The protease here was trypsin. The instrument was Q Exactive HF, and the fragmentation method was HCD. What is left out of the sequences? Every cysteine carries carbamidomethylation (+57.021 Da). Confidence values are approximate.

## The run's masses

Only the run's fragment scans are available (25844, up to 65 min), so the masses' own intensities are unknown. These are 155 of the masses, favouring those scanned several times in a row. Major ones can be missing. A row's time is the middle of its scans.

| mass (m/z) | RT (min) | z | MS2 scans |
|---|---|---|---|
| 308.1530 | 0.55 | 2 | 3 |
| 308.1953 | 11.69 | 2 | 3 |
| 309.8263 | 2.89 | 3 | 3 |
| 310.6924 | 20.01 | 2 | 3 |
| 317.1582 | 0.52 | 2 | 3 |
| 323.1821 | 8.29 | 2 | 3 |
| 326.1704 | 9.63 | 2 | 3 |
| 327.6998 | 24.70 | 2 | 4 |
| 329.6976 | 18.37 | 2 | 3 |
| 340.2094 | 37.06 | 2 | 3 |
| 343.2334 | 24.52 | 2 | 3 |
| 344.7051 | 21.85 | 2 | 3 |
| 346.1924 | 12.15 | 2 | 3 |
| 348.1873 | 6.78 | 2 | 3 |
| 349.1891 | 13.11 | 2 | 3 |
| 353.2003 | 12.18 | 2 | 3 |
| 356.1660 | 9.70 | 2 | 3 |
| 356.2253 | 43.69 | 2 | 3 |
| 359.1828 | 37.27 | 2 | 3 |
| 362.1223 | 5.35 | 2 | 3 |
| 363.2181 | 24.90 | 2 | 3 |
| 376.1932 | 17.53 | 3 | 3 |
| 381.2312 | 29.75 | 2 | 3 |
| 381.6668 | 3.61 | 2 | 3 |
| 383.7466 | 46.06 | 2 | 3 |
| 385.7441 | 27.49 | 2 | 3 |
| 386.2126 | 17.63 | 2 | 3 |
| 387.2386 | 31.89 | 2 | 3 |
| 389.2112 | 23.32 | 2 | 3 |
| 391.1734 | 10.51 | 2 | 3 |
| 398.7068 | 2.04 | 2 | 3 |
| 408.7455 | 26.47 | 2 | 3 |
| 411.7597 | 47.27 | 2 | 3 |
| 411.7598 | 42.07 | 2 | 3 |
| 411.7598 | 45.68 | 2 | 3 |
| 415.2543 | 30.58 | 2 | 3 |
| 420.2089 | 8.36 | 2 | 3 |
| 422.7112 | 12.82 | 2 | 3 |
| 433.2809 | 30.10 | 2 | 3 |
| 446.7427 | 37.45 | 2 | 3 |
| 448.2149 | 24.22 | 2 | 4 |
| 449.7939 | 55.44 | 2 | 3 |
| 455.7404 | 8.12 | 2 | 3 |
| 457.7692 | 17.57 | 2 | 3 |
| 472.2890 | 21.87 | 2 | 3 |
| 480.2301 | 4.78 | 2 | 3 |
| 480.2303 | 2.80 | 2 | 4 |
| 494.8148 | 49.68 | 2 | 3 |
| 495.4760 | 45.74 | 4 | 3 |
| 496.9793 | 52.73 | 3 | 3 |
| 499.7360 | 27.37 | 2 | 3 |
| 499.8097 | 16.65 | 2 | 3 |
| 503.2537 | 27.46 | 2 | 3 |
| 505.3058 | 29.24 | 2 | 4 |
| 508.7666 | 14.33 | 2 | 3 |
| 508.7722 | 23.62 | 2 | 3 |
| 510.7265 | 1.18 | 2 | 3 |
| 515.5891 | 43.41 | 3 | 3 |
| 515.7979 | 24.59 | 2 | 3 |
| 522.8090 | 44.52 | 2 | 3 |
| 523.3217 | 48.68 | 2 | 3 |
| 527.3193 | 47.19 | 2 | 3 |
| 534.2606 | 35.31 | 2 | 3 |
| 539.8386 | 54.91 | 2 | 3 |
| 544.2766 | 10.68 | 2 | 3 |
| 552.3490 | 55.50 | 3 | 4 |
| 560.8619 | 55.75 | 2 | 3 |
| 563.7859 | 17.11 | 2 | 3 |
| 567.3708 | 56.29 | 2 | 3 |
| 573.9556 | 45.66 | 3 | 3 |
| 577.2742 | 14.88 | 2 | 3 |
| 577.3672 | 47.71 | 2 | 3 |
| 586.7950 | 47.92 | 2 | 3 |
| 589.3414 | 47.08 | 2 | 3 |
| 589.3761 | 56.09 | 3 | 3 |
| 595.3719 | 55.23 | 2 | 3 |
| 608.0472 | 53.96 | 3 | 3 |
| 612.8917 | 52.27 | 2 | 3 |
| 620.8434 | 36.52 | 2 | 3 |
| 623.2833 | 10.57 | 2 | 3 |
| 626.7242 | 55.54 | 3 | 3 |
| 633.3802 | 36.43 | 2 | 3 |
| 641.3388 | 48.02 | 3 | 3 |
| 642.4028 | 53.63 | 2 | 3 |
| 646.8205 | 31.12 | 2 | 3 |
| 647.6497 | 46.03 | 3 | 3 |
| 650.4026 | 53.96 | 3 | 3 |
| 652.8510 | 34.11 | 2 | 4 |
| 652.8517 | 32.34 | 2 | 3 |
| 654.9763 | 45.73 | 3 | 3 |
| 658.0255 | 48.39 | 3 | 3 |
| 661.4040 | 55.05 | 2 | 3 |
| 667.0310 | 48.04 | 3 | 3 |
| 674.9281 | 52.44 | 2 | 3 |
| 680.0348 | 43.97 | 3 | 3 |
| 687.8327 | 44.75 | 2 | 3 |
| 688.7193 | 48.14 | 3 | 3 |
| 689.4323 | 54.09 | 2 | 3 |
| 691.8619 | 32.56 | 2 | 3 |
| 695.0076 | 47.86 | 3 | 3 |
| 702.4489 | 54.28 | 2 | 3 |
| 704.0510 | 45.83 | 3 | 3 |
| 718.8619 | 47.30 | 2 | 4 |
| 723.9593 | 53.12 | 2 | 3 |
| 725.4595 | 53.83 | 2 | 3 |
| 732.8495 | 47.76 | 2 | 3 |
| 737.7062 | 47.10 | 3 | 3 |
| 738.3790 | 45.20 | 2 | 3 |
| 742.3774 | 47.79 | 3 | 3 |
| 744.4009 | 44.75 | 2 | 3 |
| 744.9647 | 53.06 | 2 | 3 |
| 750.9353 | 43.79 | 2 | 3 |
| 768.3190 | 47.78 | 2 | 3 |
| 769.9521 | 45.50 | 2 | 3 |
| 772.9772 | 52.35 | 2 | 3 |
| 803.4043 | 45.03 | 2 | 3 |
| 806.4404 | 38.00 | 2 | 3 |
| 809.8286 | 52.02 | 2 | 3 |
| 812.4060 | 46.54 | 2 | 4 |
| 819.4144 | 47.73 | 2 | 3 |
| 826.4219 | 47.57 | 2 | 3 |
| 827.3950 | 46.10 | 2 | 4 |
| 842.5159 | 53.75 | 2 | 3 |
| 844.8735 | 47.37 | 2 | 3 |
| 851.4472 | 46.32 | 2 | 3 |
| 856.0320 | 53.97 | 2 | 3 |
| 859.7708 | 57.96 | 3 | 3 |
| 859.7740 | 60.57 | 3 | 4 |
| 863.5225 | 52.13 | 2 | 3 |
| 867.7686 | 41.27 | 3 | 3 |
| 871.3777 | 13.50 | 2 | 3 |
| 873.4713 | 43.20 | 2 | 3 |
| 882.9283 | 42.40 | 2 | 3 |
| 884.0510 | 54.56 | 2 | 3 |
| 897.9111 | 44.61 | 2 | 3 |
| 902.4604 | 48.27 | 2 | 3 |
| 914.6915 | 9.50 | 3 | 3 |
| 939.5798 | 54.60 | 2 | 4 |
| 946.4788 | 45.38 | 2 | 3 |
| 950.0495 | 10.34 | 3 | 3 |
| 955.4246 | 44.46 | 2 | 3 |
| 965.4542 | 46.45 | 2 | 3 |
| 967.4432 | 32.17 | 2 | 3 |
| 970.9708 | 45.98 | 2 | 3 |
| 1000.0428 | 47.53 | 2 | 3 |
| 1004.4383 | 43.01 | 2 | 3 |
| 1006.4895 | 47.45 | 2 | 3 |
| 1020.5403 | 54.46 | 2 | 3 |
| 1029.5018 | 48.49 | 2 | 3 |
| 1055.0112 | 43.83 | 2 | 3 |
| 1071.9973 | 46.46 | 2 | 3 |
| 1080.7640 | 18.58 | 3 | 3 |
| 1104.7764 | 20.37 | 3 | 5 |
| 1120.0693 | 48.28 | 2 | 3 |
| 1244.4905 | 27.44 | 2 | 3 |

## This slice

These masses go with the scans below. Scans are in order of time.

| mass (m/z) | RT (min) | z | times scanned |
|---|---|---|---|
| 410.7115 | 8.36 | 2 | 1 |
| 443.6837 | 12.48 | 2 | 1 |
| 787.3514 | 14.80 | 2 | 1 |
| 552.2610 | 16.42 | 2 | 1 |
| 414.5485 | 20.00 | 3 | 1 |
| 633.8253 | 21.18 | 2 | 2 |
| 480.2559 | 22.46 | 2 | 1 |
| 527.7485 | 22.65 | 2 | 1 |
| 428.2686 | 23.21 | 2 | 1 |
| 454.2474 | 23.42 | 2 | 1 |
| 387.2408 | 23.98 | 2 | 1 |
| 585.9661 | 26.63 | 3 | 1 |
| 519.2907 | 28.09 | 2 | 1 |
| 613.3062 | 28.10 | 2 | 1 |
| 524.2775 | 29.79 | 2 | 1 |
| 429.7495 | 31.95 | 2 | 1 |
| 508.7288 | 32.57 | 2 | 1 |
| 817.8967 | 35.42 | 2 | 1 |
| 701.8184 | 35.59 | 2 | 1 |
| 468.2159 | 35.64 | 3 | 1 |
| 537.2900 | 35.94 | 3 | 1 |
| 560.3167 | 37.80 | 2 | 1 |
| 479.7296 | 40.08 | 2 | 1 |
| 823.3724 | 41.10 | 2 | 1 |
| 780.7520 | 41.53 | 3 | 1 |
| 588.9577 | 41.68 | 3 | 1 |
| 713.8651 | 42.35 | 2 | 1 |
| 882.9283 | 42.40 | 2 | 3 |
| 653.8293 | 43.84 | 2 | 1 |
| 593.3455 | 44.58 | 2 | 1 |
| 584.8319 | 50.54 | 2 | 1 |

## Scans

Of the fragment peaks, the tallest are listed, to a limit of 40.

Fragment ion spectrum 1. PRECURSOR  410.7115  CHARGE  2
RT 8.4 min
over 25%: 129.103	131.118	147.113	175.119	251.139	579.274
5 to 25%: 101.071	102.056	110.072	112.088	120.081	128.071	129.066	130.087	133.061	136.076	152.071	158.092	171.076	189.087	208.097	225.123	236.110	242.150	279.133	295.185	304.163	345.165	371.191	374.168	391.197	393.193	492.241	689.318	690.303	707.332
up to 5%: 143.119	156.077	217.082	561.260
Suggested sequence: LQSTSER
Chance of being right: 0.99
Peaks accounted for: [(101.071, "imm. Q"), (102.056, "imm. E"), (112.088, "imm. R-NH3"), (158.092, "y1-NH3"), (171.076, "ST-H2O internal"), (175.119, "y1"), (189.087, "ST internal"), (217.082, "SE internal"), (225.123, "b2-NH3"), (242.150, "b2"), (304.163, "y2"), (345.165, "y6-H2O++"), (374.168, "y3-NH3"), (391.197, "y3"), (492.241, "y4"), (561.260, "y5-H2O"), (579.274, "y5"), (689.318, "y6-H2O"), (690.303, "y6-NH3"), (707.332, "y6")]

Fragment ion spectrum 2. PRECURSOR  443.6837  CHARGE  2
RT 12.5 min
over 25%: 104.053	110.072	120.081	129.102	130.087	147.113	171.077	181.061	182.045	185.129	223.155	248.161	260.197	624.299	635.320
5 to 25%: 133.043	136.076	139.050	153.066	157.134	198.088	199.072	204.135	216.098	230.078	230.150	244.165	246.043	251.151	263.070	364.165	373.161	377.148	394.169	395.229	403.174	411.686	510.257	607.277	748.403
Suggested sequence: DM[Oxidation]NDFTK
Chance of being right: 0.99
Peaks accounted for: [(104.053, "imm. M"), (120.081, "imm. F"), (129.102, "y1-H2O"), (130.087, "y1-NH3"), (147.113, "y1"), (199.072, "b2-CH4SO"), (230.150, "y2-H2O"), (248.161, "y2"), (263.070, "b2"), (377.148, "NDF internal"), (395.229, "y3"), (411.686, "precursor-CH4SO++"), (510.257, "y4"), (607.277, "y5-NH3"), (624.299, "y5")]

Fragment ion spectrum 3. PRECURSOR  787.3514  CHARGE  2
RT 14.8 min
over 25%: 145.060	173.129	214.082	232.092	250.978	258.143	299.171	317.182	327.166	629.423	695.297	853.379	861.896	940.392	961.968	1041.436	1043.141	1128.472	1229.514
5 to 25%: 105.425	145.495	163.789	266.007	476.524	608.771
Suggested sequence: SGSITSTSSASSNMEK
Chance of being right: 0.99
Peaks accounted for: [(145.060, "b2"), (214.082, "b3-H2O"), (232.092, "b3"), (258.143, "y2-H2O"), (327.166, "b4-H2O"), (695.297, "y6"), (853.379, "y8"), (940.392, "y9"), (1041.436, "y10"), (1128.472, "y11"), (1229.514, "y12")]

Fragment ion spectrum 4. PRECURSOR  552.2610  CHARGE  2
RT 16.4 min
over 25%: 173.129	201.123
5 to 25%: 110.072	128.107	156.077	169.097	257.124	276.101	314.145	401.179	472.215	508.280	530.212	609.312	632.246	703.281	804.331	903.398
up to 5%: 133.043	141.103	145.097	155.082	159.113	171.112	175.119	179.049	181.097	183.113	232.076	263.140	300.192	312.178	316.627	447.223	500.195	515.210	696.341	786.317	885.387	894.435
Suggested sequence: SIVTACASGTH
Chance of being right: 0.99
Peaks accounted for: [(110.072, "imm. H"), (133.043, "imm. C(cam)"), (156.077, "y1"), (173.129, "a2"), (183.113, "b2-H2O"), (201.123, "b2"), (232.076, "AC internal"), (257.124, "y2"), (300.192, "b3"), (314.145, "y3"), (316.627, "y6++"), (401.179, "y4"), (472.215, "y5"), (632.246, "y6"), (703.281, "y7"), (786.317, "y8-H2O"), (804.331, "y8"), (885.387, "y9-H2O"), (903.398, "y9")]

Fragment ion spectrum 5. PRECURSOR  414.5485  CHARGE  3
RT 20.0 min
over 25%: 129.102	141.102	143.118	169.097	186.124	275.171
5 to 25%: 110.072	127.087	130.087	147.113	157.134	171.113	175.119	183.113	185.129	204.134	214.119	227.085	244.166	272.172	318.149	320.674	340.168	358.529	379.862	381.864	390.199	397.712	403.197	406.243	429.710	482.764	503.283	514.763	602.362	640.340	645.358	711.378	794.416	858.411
Suggested sequence: NVGIM[Oxidation]AHIDAGK
Chance of being right: 0.99
Peaks accounted for: [(110.072, "imm. H"), (129.102, "y1-H2O"), (130.087, "y1-NH3"), (143.118, "GI-CO internal"), (147.113, "y1"), (171.113, "GI internal"), (186.124, "a2"), (204.134, "y2"), (214.119, "b2"), (275.171, "y3"), (318.149, "GIM[Oxidation] internal"), (320.674, "y6++"), (390.199, "y4"), (397.712, "y8-CH4SO++"), (429.710, "y8++"), (482.764, "y10-CH4SO++"), (503.283, "y5"), (514.763, "y10++"), (640.340, "y6"), (711.378, "y7"), (794.416, "y8-CH4SO"), (858.411, "y8")]

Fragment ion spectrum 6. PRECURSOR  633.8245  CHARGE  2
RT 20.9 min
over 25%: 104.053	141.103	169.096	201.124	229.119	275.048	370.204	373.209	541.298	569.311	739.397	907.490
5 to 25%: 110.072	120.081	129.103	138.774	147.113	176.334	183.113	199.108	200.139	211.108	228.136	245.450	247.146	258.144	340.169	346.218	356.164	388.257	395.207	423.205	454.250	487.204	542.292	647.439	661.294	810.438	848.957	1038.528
Suggested sequence: EVMPAPTPAPEK
Chance of being right: 0.99
Peaks accounted for: [(104.053, "imm. M"), (129.103, "y1-H2O"), (141.103, "PA-CO internal"), (147.113, "y1"), (169.096, "PA internal"), (199.108, "PT internal"), (201.124, "a2"), (211.108, "b2-H2O"), (229.119, "b2"), (258.144, "y2-H2O"), (370.204, "y7++"), (373.209, "y3"), (454.250, "y9++"), (541.298, "y5"), (739.397, "y7"), (810.438, "y8"), (907.490, "y9"), (1038.528, "y10")]

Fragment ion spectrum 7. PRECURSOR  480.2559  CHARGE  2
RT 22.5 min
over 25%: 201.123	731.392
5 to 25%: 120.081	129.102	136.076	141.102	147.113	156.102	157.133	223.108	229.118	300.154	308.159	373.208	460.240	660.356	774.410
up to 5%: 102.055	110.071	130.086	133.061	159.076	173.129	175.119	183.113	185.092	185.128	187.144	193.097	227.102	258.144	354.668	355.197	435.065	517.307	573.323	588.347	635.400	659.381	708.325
Suggested sequence: DIASISPEK
Chance of being right: 0.99
Peaks accounted for: [(102.055, "imm. E"), (129.102, "y1-H2O"), (130.086, "y1-NH3"), (147.113, "y1"), (159.076, "AS internal"), (185.092, "SP internal"), (201.123, "a2"), (227.102, "PE internal"), (229.118, "b2"), (258.144, "y2-H2O"), (300.154, "b3"), (355.197, "y3-H2O"), (373.208, "y3"), (460.240, "y4"), (573.323, "y5"), (660.356, "y6"), (731.392, "y7")]
Further peaks fit a co-eluting peptide: ALDAAAGITR (2+), giving y1 175.119, b2 185.128, y5 517.307, y6 588.347, y7 659.381, y8 774.410

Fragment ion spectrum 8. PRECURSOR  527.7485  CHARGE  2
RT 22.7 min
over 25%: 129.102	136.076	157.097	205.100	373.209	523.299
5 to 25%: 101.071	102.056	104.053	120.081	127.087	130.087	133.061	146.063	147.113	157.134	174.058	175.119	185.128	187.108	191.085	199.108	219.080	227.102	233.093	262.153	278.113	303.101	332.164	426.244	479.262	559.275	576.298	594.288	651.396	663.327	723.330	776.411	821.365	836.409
Suggested sequence: M[Oxidation]ALEDANFK
Chance of being right: 0.99
Peaks accounted for: [(102.056, "imm. E"), (104.053, "imm. M"), (120.081, "imm. F"), (129.102, "y1-H2O"), (130.087, "y1-NH3"), (147.113, "y1"), (191.085, "a2"), (219.080, "b2"), (332.164, "b3"), (479.262, "y4"), (594.288, "y5"), (723.330, "y6"), (836.409, "y7")]

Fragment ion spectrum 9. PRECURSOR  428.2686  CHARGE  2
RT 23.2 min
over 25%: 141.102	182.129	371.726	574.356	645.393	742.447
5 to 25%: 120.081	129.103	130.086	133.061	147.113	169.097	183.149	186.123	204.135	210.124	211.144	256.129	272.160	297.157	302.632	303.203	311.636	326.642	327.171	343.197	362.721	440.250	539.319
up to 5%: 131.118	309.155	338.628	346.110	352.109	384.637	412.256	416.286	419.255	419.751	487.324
Suggested sequence: IPASALVGK
Chance of being right: 0.99
Peaks accounted for: [(129.103, "y1-H2O"), (130.086, "y1-NH3"), (141.102, "PA-CO internal"), (147.113, "y1"), (169.097, "PA internal"), (183.149, "a2"), (186.123, "y2-H2O"), (204.135, "y2"), (211.144, "b2"), (256.129, "PAS internal"), (272.160, "SAL internal"), (303.203, "y3"), (343.197, "ASAL internal"), (362.721, "y8-H2O++"), (371.726, "y8++"), (412.256, "a5"), (416.286, "y4"), (419.751, "precursor-NH3++"), (440.250, "b5"), (487.324, "y5"), (539.319, "PASALV internal"), (574.356, "y6"), (645.393, "y7"), (742.447, "y8")]

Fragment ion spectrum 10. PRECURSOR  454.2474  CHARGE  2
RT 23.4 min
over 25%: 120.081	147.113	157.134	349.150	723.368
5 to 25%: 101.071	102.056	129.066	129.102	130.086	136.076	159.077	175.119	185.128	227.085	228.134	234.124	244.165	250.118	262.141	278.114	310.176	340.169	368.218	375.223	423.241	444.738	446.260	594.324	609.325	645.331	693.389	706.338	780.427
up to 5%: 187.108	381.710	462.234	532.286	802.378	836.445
Suggested sequence: ALNYAIDK
Chance of being right: 0.99
Peaks accounted for: [(129.102, "y1-H2O"), (130.086, "y1-NH3"), (136.076, "imm. Y"), (147.113, "y1"), (157.134, "a2"), (185.128, "b2"), (228.134, "LN internal"), (250.118, "NY-CO internal"), (262.141, "y2"), (278.114, "NY internal"), (349.150, "NYA internal"), (375.223, "y3"), (446.260, "y4"), (462.234, "b4"), (609.325, "y5"), (706.338, "y6-NH3"), (723.368, "y6"), (836.445, "y7")]

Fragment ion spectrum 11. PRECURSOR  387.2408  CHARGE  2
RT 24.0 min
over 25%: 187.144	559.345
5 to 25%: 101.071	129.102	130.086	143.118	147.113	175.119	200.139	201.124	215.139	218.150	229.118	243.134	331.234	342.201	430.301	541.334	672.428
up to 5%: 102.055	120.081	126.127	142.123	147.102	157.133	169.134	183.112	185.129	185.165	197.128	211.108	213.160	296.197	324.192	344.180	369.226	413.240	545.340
Suggested sequence: TLEVLAK
Chance of being right: 0.99
Peaks accounted for: [(102.055, "imm. E"), (129.102, "y1-H2O"), (130.086, "y1-NH3"), (147.113, "y1"), (157.133, "LA-CO internal"), (185.129, "LA internal"), (185.165, "VL-CO internal"), (187.144, "a2"), (197.128, "b2-H2O"), (200.139, "y2-H2O"), (201.124, "y2-NH3"), (211.108, "EV-H2O internal"), (213.160, "VL internal"), (215.139, "b2"), (218.150, "y2"), (229.118, "EV internal"), (243.134, "LE internal"), (324.192, "LEV-H2O internal"), (331.234, "y3"), (342.201, "LEV internal"), (344.180, "b3"), (413.240, "EVLA internal"), (430.301, "y4"), (541.334, "y5-H2O"), (559.345, "y5"), (672.428, "y6")]

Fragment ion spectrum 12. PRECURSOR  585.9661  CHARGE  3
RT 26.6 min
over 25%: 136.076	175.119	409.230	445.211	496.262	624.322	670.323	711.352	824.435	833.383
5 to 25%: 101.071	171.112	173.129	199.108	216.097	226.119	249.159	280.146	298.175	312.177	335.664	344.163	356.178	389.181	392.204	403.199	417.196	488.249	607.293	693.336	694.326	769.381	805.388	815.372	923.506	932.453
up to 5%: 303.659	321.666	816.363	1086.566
Suggested sequence: TPVM[Oxidation]PQYVISQSPHR
Chance of being right: 0.95
Peaks accounted for: [(101.071, "imm. Q"), (136.076, "imm. Y"), (171.112, "a2"), (175.119, "y1"), (199.108, "b2"), (216.097, "SQ internal"), (226.119, "PQ internal"), (298.175, "b3"), (303.659, "y5-H2O++"), (312.177, "y2"), (344.163, "PVM[Oxidation] internal"), (356.178, "y6++"), (389.181, "PQY internal"), (392.204, "y3-NH3"), (409.230, "y3"), (445.211, "b4"), (488.249, "PQYV internal"), (496.262, "y4"), (607.293, "y5-NH3"), (624.322, "y5"), (670.323, "b6"), (693.336, "y6-H2O"), (694.326, "y6-NH3"), (711.352, "y6"), (769.381, "b7-CH4SO"), (805.388, "a7"), (815.372, "b7-H2O"), (816.363, "b7-NH3"), (824.435, "y7"), (833.383, "b7"), (923.506, "y8"), (932.453, "b8"), (1086.566, "y9")]

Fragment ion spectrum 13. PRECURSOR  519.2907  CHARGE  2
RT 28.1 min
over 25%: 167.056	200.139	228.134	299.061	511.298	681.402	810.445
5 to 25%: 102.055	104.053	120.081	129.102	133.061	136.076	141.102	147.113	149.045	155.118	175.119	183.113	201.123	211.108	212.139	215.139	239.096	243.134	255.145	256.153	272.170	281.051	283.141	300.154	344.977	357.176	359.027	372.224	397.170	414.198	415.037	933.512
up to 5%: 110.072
Suggested sequence: NLEGIPAAPR
Chance of being right: 0.99
Peaks accounted for: [(102.055, "imm. E"), (175.119, "y1"), (200.139, "a2"), (211.108, "b2-NH3"), (215.139, "LE-CO internal"), (228.134, "b2"), (243.134, "LE internal"), (255.145, "y2-NH3"), (256.153, "y5++"), (272.170, "y2"), (300.154, "LEG internal"), (357.176, "b3"), (397.170, "b4-NH3"), (414.198, "b4"), (511.298, "y5"), (681.402, "y7"), (810.445, "y8")]

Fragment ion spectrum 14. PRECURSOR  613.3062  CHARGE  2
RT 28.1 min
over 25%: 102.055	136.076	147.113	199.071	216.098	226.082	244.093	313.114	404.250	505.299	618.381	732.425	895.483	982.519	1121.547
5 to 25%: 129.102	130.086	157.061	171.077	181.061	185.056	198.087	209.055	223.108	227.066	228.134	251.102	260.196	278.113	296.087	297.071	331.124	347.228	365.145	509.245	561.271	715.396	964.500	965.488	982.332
Suggested sequence: NESYNLTGSIK
Chance of being right: 0.99
Peaks accounted for: [(102.055, "imm. E"), (129.102, "y1-H2O"), (130.086, "y1-NH3"), (136.076, "imm. Y"), (147.113, "y1"), (216.098, "a2"), (223.108, "SY-CO internal"), (226.082, "b2-H2O"), (227.066, "b2-NH3"), (228.134, "NL internal"), (244.093, "b2"), (251.102, "SY internal"), (260.196, "y2"), (278.113, "YN internal"), (313.114, "b3-H2O"), (331.124, "b3"), (347.228, "y3"), (365.145, "SYN internal"), (404.250, "y4"), (505.299, "y5"), (618.381, "y6"), (715.396, "y7-NH3"), (732.425, "y7"), (895.483, "y8"), (964.500, "y9-H2O"), (965.488, "y9-NH3"), (982.519, "y9")]

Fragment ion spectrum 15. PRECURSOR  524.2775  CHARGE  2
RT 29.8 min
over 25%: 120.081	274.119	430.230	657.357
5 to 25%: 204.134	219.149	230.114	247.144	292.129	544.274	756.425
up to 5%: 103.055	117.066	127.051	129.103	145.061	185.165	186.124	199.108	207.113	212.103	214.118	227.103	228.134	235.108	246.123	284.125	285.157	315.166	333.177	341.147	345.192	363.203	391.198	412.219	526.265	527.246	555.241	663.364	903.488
Suggested sequence: GSFVINPEGK
Chance of being right: 0.99
Peaks accounted for: [(117.066, "a2"), (120.081, "imm. F"), (127.051, "b2-H2O"), (129.103, "y1-H2O"), (145.061, "b2"), (186.124, "y2-H2O"), (199.108, "PE-CO internal"), (204.134, "y2"), (207.113, "SF-CO internal"), (212.103, "NP internal"), (219.149, "FV-CO internal"), (227.103, "PE internal"), (228.134, "IN internal"), (235.108, "SF internal"), (247.144, "FV internal"), (274.119, "b3-H2O"), (284.125, "PEG internal"), (292.129, "b3"), (315.166, "y3-H2O"), (333.177, "y3"), (341.147, "NPE internal"), (363.203, "a4"), (391.198, "b4"), (412.219, "y4-H2O"), (430.230, "y4"), (526.265, "y5-H2O"), (527.246, "y5-NH3"), (544.274, "y5"), (657.357, "y6"), (756.425, "y7"), (903.488, "y8")]

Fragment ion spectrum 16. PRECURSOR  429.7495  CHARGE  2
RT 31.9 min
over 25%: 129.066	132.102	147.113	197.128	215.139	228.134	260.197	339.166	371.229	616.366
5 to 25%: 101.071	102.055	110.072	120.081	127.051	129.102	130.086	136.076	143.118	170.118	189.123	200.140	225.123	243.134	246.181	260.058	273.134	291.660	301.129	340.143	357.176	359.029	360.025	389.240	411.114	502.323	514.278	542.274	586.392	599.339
Suggested sequence: EINLEIK
Chance of being right: 0.99
Peaks accounted for: [(102.055, "a1"), (129.102, "y1-H2O"), (130.086, "y1-NH3"), (147.113, "y1"), (200.140, "IN-CO internal"), (215.139, "a2"), (225.123, "b2-H2O"), (228.134, "IN internal"), (243.134, "b2"), (260.197, "y2"), (339.166, "b3-H2O"), (357.176, "b3"), (371.229, "y3-H2O"), (389.240, "y3"), (502.323, "y4"), (599.339, "y5-NH3"), (616.366, "y5")]

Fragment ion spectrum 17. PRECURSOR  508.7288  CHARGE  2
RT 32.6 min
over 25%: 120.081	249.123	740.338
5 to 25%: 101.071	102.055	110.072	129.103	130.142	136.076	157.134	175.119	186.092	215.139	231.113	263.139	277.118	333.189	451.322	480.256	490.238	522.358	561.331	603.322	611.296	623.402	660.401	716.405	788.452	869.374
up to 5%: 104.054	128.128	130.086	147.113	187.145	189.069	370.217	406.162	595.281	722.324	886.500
Suggested sequence: FEEMFASR
Chance of being right: 0.99
Peaks accounted for: [(102.055, "imm. E"), (104.054, "imm. M"), (120.081, "imm. F"), (175.119, "y1"), (249.123, "a2"), (277.118, "b2"), (333.189, "y3"), (406.162, "b3"), (480.256, "y4"), (611.296, "y5"), (722.324, "y6-H2O"), (740.338, "y6"), (869.374, "y7")]

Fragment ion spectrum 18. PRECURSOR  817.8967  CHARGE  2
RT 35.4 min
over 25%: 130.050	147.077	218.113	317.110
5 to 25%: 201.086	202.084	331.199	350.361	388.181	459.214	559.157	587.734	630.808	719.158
Suggested sequence: SNDVAGDGTTTATILAQ
Chance of being right: 0.90
Peaks accounted for: [(130.050, "y1-NH3"), (147.077, "y1"), (201.086, "y2-NH3"), (202.084, "b2"), (218.113, "y2"), (317.110, "b3"), (331.199, "y3")]

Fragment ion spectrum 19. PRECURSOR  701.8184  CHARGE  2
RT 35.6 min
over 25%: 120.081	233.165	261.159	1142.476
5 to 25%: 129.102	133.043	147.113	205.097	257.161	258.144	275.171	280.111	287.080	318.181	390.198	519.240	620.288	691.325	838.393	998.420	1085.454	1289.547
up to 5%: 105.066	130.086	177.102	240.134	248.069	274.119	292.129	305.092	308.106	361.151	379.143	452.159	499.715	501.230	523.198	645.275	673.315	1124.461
Suggested sequence: LFGSCFATEDQK
Chance of being right: 0.99
Peaks accounted for: [(120.081, "imm. F"), (129.102, "y1-H2O"), (130.086, "y1-NH3"), (133.043, "imm. C(cam)"), (147.113, "y1"), (177.102, "FG-CO internal"), (205.097, "FG internal"), (233.165, "a2"), (248.069, "SC internal"), (257.161, "y2-H2O"), (258.144, "y2-NH3"), (261.159, "b2"), (274.119, "FGS-H2O internal"), (275.171, "y2"), (280.111, "CF-CO internal"), (287.080, "GSC-H2O internal"), (292.129, "FGS internal"), (305.092, "GSC internal"), (308.106, "CF internal"), (318.181, "b3"), (379.143, "CFA internal"), (390.198, "y3"), (452.159, "FGSC internal"), (499.715, "y8++"), (501.230, "y4-H2O"), (519.240, "y4"), (620.288, "y5"), (645.275, "y11++"), (673.315, "y6-H2O"), (691.325, "y6"), (838.393, "y7"), (998.420, "y8"), (1085.454, "y9"), (1124.461, "y10-H2O"), (1142.476, "y10"), (1289.547, "y11")]

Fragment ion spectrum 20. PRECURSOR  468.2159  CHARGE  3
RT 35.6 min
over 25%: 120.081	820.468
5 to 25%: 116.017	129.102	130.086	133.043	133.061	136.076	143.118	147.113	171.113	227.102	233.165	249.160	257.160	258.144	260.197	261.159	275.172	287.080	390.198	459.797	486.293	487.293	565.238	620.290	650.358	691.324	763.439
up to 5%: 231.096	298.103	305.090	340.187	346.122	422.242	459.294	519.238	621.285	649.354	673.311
The same neutral mass as scan 19, at another charge and at about the same time. The peaks in common include scan 19's b2, y1, y2, y3, y4, y5 and y6.
Suggested sequence: LFGSCFATEDQK
Chance of being right: 0.99
Peaks accounted for: [(120.081, "imm. F"), (129.102, "y1-H2O"), (130.086, "y1-NH3"), (133.043, "imm. C(cam)"), (147.113, "y1"), (231.096, "TE internal"), (233.165, "a2"), (257.160, "y2-H2O"), (258.144, "y2-NH3"), (261.159, "b2"), (275.172, "y2"), (287.080, "GSC-H2O internal"), (305.090, "GSC internal"), (346.122, "TED internal"), (390.198, "y3"), (519.238, "y4"), (565.238, "b5"), (620.290, "y5"), (673.311, "y6-H2O"), (691.324, "y6")]

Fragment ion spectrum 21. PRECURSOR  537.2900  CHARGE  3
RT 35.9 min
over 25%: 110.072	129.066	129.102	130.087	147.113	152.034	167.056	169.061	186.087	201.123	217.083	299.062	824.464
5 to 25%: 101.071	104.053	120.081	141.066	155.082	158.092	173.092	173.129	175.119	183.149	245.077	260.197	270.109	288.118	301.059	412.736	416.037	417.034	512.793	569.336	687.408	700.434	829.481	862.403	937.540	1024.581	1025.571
Suggested sequence: GQATDISIHANELLK
Chance of being right: 0.99
Peaks accounted for: [(101.071, "imm. Q"), (110.072, "imm. H"), (129.102, "y1-H2O"), (130.087, "y1-NH3"), (147.113, "y1"), (155.082, "AT-H2O internal"), (158.092, "a2"), (169.061, "b2-NH3"), (173.092, "AT internal"), (173.129, "IS-CO internal"), (186.087, "b2"), (201.123, "IS internal"), (217.083, "TD internal"), (260.197, "y2"), (270.109, "ATD-H2O internal"), (288.118, "ATD internal"), (412.736, "y7++"), (512.793, "y9++"), (569.336, "y10++"), (687.408, "y6"), (824.464, "y7"), (937.540, "y8"), (1024.581, "y9")]

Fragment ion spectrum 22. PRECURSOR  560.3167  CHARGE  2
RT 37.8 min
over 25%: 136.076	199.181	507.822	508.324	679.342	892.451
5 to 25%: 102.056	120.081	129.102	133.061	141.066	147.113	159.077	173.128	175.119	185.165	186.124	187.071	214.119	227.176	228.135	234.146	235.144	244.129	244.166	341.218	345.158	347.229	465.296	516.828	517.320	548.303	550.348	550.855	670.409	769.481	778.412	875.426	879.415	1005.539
Suggested sequence: LINVMSNLSK as its M+1 isotope
Chance of being right: 0.99
Peaks accounted for: [(129.102, "y1-H2O"), (147.113, "y1"), (186.124, "NV-CO internal"), (199.181, "a2"), (214.119, "NV internal"), (227.176, "b2"), (228.135, "IN internal"), (234.146, "y2"), (341.218, "b3"), (345.158, "NVM internal"), (347.229, "y3"), (548.303, "y5"), (679.342, "y6"), (778.412, "y7"), (875.426, "y8-NH3"), (892.451, "y8"), (1005.539, "y9")]

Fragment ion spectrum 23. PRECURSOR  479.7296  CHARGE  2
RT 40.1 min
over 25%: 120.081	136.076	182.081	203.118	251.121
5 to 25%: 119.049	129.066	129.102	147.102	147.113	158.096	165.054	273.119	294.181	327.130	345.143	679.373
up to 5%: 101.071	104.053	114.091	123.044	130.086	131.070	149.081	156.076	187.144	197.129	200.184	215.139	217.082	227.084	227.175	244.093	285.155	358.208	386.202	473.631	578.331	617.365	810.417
Suggested sequence: AGDTIGVYY
Chance of being right: 0.95
Peaks accounted for: [(101.071, "a2"), (129.066, "b2"), (136.076, "imm. Y"), (182.081, "y1"), (244.093, "b3"), (327.130, "b4-H2O"), (345.143, "b4")]

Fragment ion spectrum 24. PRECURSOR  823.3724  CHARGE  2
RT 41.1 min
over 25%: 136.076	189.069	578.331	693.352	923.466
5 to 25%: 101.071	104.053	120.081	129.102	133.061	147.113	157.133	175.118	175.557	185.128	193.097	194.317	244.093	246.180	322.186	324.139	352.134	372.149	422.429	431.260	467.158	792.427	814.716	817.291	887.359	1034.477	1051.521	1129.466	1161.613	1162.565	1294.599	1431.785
Suggested sequence: MGYDQQMVDFGQVK
Chance of being right: 0.99
Peaks accounted for: [(101.071, "imm. Q"), (104.053, "imm. M"), (120.081, "imm. F"), (129.102, "y1-H2O"), (136.076, "imm. Y"), (147.113, "y1"), (189.069, "b2"), (244.093, "DQ internal"), (246.180, "y2"), (324.139, "a3"), (352.134, "b3"), (372.149, "DQQ internal"), (431.260, "y4"), (467.158, "b4"), (578.331, "y5"), (693.352, "y6"), (792.427, "y7"), (923.466, "y8"), (1051.521, "y9"), (1162.565, "y10-NH3"), (1294.599, "y11")]

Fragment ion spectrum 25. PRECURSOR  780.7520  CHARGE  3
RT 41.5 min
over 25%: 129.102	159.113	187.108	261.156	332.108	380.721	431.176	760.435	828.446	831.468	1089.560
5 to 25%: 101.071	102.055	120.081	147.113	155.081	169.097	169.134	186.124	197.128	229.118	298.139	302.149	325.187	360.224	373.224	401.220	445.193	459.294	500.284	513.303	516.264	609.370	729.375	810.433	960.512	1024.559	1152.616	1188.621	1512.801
Suggested sequence: VSEDIGKVPVQVEEAPGFVVNK
Chance of being right: 0.99
Peaks accounted for: [(101.071, "imm. Q"), (102.055, "imm. E"), (120.081, "imm. F"), (129.102, "y1-H2O"), (147.113, "y1"), (155.081, "PG internal"), (159.113, "a2"), (169.097, "b2-H2O"), (169.134, "VP-CO internal"), (186.124, "GK internal"), (187.108, "b2"), (197.128, "VP internal"), (229.118, "DI internal"), (261.156, "y2"), (298.139, "b3-H2O"), (302.149, "PGF internal"), (325.187, "PVQ internal"), (332.108, "SED internal"), (360.224, "y3"), (380.721, "y7++"), (401.220, "PGFV internal"), (431.176, "b4"), (445.193, "SEDI internal"), (459.294, "y4"), (500.284, "PGFVV internal"), (729.375, "b7"), (760.435, "y7"), (810.433, "b8-H2O"), (828.446, "b8"), (831.468, "y8"), (960.512, "y9"), (1024.559, "b10"), (1089.560, "y10"), (1152.616, "b11"), (1188.621, "y11"), (1512.801, "y14")]

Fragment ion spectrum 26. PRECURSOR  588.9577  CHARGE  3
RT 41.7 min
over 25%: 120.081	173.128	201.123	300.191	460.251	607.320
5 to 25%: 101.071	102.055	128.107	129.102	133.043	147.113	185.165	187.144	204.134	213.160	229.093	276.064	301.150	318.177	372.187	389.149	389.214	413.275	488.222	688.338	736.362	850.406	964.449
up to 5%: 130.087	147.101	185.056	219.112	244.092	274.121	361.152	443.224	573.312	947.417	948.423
Suggested sequence: TVVLCDINNEFAANGK
Chance of being right: 0.99
Peaks accounted for: [(102.055, "imm. E"), (120.081, "imm. F"), (129.102, "y1-H2O"), (130.087, "y1-NH3"), (133.043, "imm. C(cam)"), (147.113, "y1"), (173.128, "a2"), (185.165, "VL-CO internal"), (201.123, "b2"), (204.134, "y2"), (213.160, "VL internal"), (219.112, "FA internal"), (229.093, "NN internal"), (244.092, "NE internal"), (274.121, "LC internal"), (276.064, "CD internal"), (300.191, "b3"), (301.150, "y3-NH3"), (318.177, "y3"), (372.187, "y4-NH3"), (389.149, "LCD internal"), (389.214, "y4"), (413.275, "b4"), (443.224, "y5-NH3"), (460.251, "y5"), (573.312, "b5"), (607.320, "y6"), (688.338, "b6"), (736.362, "y7"), (850.406, "y8"), (947.417, "y9-NH3"), (948.423, "y9-NH3 iso1"), (964.449, "y9")]

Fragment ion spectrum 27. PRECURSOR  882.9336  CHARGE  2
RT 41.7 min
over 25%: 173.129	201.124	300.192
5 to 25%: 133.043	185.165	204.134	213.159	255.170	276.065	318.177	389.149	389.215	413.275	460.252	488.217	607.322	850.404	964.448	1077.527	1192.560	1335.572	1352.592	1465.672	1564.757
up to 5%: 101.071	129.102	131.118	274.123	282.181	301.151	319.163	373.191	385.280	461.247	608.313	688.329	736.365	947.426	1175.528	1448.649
Same neutral mass as scan 26, in a different charge state and at about the same time. Shared peaks include that scan's y2, y3, y4, y5, y6, y7, y8 and y9.
Suggested sequence: TVVLCDINNEFAANGK
Chance of being right: 0.99
Peaks accounted for: [(129.102, "y1-H2O"), (133.043, "imm. C(cam)"), (173.129, "a2"), (185.165, "VL-CO internal"), (201.124, "b2"), (204.134, "y2"), (213.159, "VL internal"), (274.123, "LC internal"), (276.065, "CD internal"), (282.181, "b3-H2O"), (300.192, "b3"), (301.151, "y3-NH3"), (318.177, "y3"), (373.191, "VLC internal"), (385.280, "a4"), (389.149, "LCD internal"), (389.215, "y4"), (413.275, "b4"), (460.252, "y5"), (488.217, "VLCD internal"), (607.322, "y6"), (688.329, "b6"), (736.365, "y7"), (850.404, "y8"), (947.426, "y9-NH3"), (964.448, "y9"), (1077.527, "y10"), (1175.528, "y11-NH3"), (1192.560, "y11"), (1335.572, "y12-NH3"), (1352.592, "y12"), (1448.649, "y13-NH3"), (1465.672, "y13"), (1564.757, "y14")]

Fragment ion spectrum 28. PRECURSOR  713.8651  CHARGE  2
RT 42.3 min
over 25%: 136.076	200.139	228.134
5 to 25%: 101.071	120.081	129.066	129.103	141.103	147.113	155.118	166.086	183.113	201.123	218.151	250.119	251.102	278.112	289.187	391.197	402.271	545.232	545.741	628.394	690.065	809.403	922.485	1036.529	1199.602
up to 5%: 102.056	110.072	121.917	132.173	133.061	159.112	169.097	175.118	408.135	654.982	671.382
Suggested sequence: NIYNIDYELAAK
Chance of being right: 0.99
Peaks accounted for: [(102.056, "imm. E"), (129.103, "y1-H2O"), (136.076, "imm. Y"), (147.113, "y1"), (200.139, "a2"), (201.123, "y2-NH3"), (218.151, "y2"), (228.134, "b2"), (250.119, "YN-CO internal"), (278.112, "YN internal"), (289.187, "y3"), (391.197, "b3"), (402.271, "y4"), (809.403, "y7"), (922.485, "y8"), (1036.529, "y9"), (1199.602, "y10")]

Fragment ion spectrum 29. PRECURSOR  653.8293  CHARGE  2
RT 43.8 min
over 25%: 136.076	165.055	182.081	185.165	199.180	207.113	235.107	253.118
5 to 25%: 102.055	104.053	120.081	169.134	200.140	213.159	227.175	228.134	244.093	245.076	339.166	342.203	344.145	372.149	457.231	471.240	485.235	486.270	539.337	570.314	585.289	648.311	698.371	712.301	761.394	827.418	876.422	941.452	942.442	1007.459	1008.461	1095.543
Suggested sequence: LIDEVGAENIAY
Chance of being right: 0.99
Peaks accounted for: [(102.055, "imm. E"), (136.076, "imm. Y"), (182.081, "y1"), (199.180, "a2"), (200.140, "NI-CO internal"), (227.175, "b2"), (228.134, "NI internal"), (235.107, "y2-H2O"), (244.093, "EN internal"), (245.076, "DE internal"), (253.118, "y2"), (342.203, "b3"), (344.145, "DEV internal"), (372.149, "GAEN internal"), (457.231, "IDEV internal"), (471.240, "b4"), (570.314, "b5"), (698.371, "b7"), (827.418, "b8"), (941.452, "b9")]

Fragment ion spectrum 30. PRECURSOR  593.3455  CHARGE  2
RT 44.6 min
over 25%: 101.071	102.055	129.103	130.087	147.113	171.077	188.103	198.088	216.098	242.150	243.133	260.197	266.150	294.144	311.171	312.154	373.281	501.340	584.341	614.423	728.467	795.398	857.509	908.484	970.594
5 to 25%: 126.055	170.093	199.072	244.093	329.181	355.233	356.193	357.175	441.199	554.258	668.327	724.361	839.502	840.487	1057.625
Suggested sequence: QSLENIGAILK
Chance of being right: 0.99
Peaks accounted for: [(101.071, "a1"), (102.055, "imm. E"), (129.103, "y1-H2O"), (130.087, "y1-NH3"), (147.113, "y1"), (188.103, "a2"), (198.088, "b2-H2O"), (199.072, "b2-NH3"), (216.098, "b2"), (242.150, "IGA internal"), (243.133, "LE internal"), (244.093, "EN internal"), (260.197, "y2"), (311.171, "b3-H2O"), (312.154, "b3-NH3"), (329.181, "b3"), (355.233, "IGAI internal"), (356.193, "NIGA internal"), (357.175, "LEN internal"), (373.281, "y3"), (441.199, "b4-NH3"), (501.340, "y5"), (554.258, "b5-H2O"), (584.341, "precursor-H2O++"), (614.423, "y6"), (668.327, "b6-NH3"), (724.361, "b7-H2O"), (728.467, "y7"), (795.398, "b8-H2O"), (839.502, "y8-H2O"), (840.487, "y8-NH3"), (857.509, "y8"), (908.484, "b9-H2O"), (970.594, "y9"), (1057.625, "y10")]

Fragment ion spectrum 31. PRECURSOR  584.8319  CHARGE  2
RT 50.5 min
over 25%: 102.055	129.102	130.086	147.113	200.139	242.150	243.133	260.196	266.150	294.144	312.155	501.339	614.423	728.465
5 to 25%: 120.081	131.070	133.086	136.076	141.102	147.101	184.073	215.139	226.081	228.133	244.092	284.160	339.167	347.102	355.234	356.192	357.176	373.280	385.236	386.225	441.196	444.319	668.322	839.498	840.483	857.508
Against scan 30, the neutral mass is about 17.03 Da lighter. The peaks in common include that scan's y1, y2, y3, y5, y6, y7 and y8. Shifted by that mass: scan 30's b3 to 312.155.
Suggested sequence: [Gln->pyro-Glu]-QSLENIGAILK
Chance of being right: 0.99
Peaks accounted for: [(102.055, "imm. E"), (129.102, "y1-H2O"), (130.086, "y1-NH3"), (147.113, "y1"), (200.139, "NI-CO internal"), (215.139, "LE-CO internal"), (226.081, "EN-H2O internal"), (228.133, "NI internal"), (242.150, "IGA internal"), (243.133, "LE internal"), (244.092, "EN internal"), (260.196, "y2"), (284.160, "a3"), (294.144, "b3-H2O"), (312.155, "b3"), (339.167, "LEN-H2O internal"), (355.234, "IGAI internal"), (356.192, "NIGA internal"), (357.176, "LEN internal"), (373.280, "y3"), (441.196, "b4"), (444.319, "y4"), (501.339, "y5"), (614.423, "y6"), (668.322, "b6"), (728.465, "y7"), (839.498, "y8-H2O"), (840.483, "y8-NH3"), (857.508, "y8")]

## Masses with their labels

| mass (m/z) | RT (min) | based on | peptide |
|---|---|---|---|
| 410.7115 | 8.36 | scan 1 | LQSTSER |
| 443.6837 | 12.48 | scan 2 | DM[Oxidation]NDFTK |
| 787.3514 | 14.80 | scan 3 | SGSITSTSSASSNMEK |
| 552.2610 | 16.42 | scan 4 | SIVTACASGTH |
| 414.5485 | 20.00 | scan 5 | NVGIM[Oxidation]AHIDAGK |
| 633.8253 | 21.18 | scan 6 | EVMPAPTPAPEK |
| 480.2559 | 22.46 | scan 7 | DIASISPEK |
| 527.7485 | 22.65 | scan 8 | M[Oxidation]ALEDANFK |
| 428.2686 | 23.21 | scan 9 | IPASALVGK |
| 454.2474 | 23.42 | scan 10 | ALNYAIDK |
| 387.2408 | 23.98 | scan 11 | TLEVLAK |
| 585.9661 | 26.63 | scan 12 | TPVM[Oxidation]PQYVISQSPHR |
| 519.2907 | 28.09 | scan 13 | NLEGIPAAPR |
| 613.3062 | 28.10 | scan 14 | NESYNLTGSIK |
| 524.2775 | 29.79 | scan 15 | GSFVINPEGK |
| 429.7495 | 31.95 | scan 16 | EINLEIK |
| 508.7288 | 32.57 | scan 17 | FEEMFASR |
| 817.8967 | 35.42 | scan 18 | SNDVAGDGTTTATILAQ |
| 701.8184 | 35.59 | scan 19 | LFGSCFATEDQK |
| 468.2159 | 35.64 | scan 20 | LFGSCFATEDQK |
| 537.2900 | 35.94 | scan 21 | GQATDISIHANELLK |
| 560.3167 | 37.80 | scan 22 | LINVMSNLSK as its M+1 isotope |
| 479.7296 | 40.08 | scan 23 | AGDTIGVYY |
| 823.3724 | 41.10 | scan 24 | MGYDQQMVDFGQVK |
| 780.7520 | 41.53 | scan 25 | VSEDIGKVPVQVEEAPGFVVNK |
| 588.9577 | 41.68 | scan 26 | TVVLCDINNEFAANGK |
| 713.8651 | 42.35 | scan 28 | NIYNIDYELAAK |
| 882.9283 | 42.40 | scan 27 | TVVLCDINNEFAANGK |
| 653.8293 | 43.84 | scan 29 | LIDEVGAENIAY |
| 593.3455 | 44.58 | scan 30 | QSLENIGAILK |
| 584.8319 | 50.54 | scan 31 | [Gln->pyro-Glu]-QSLENIGAILK |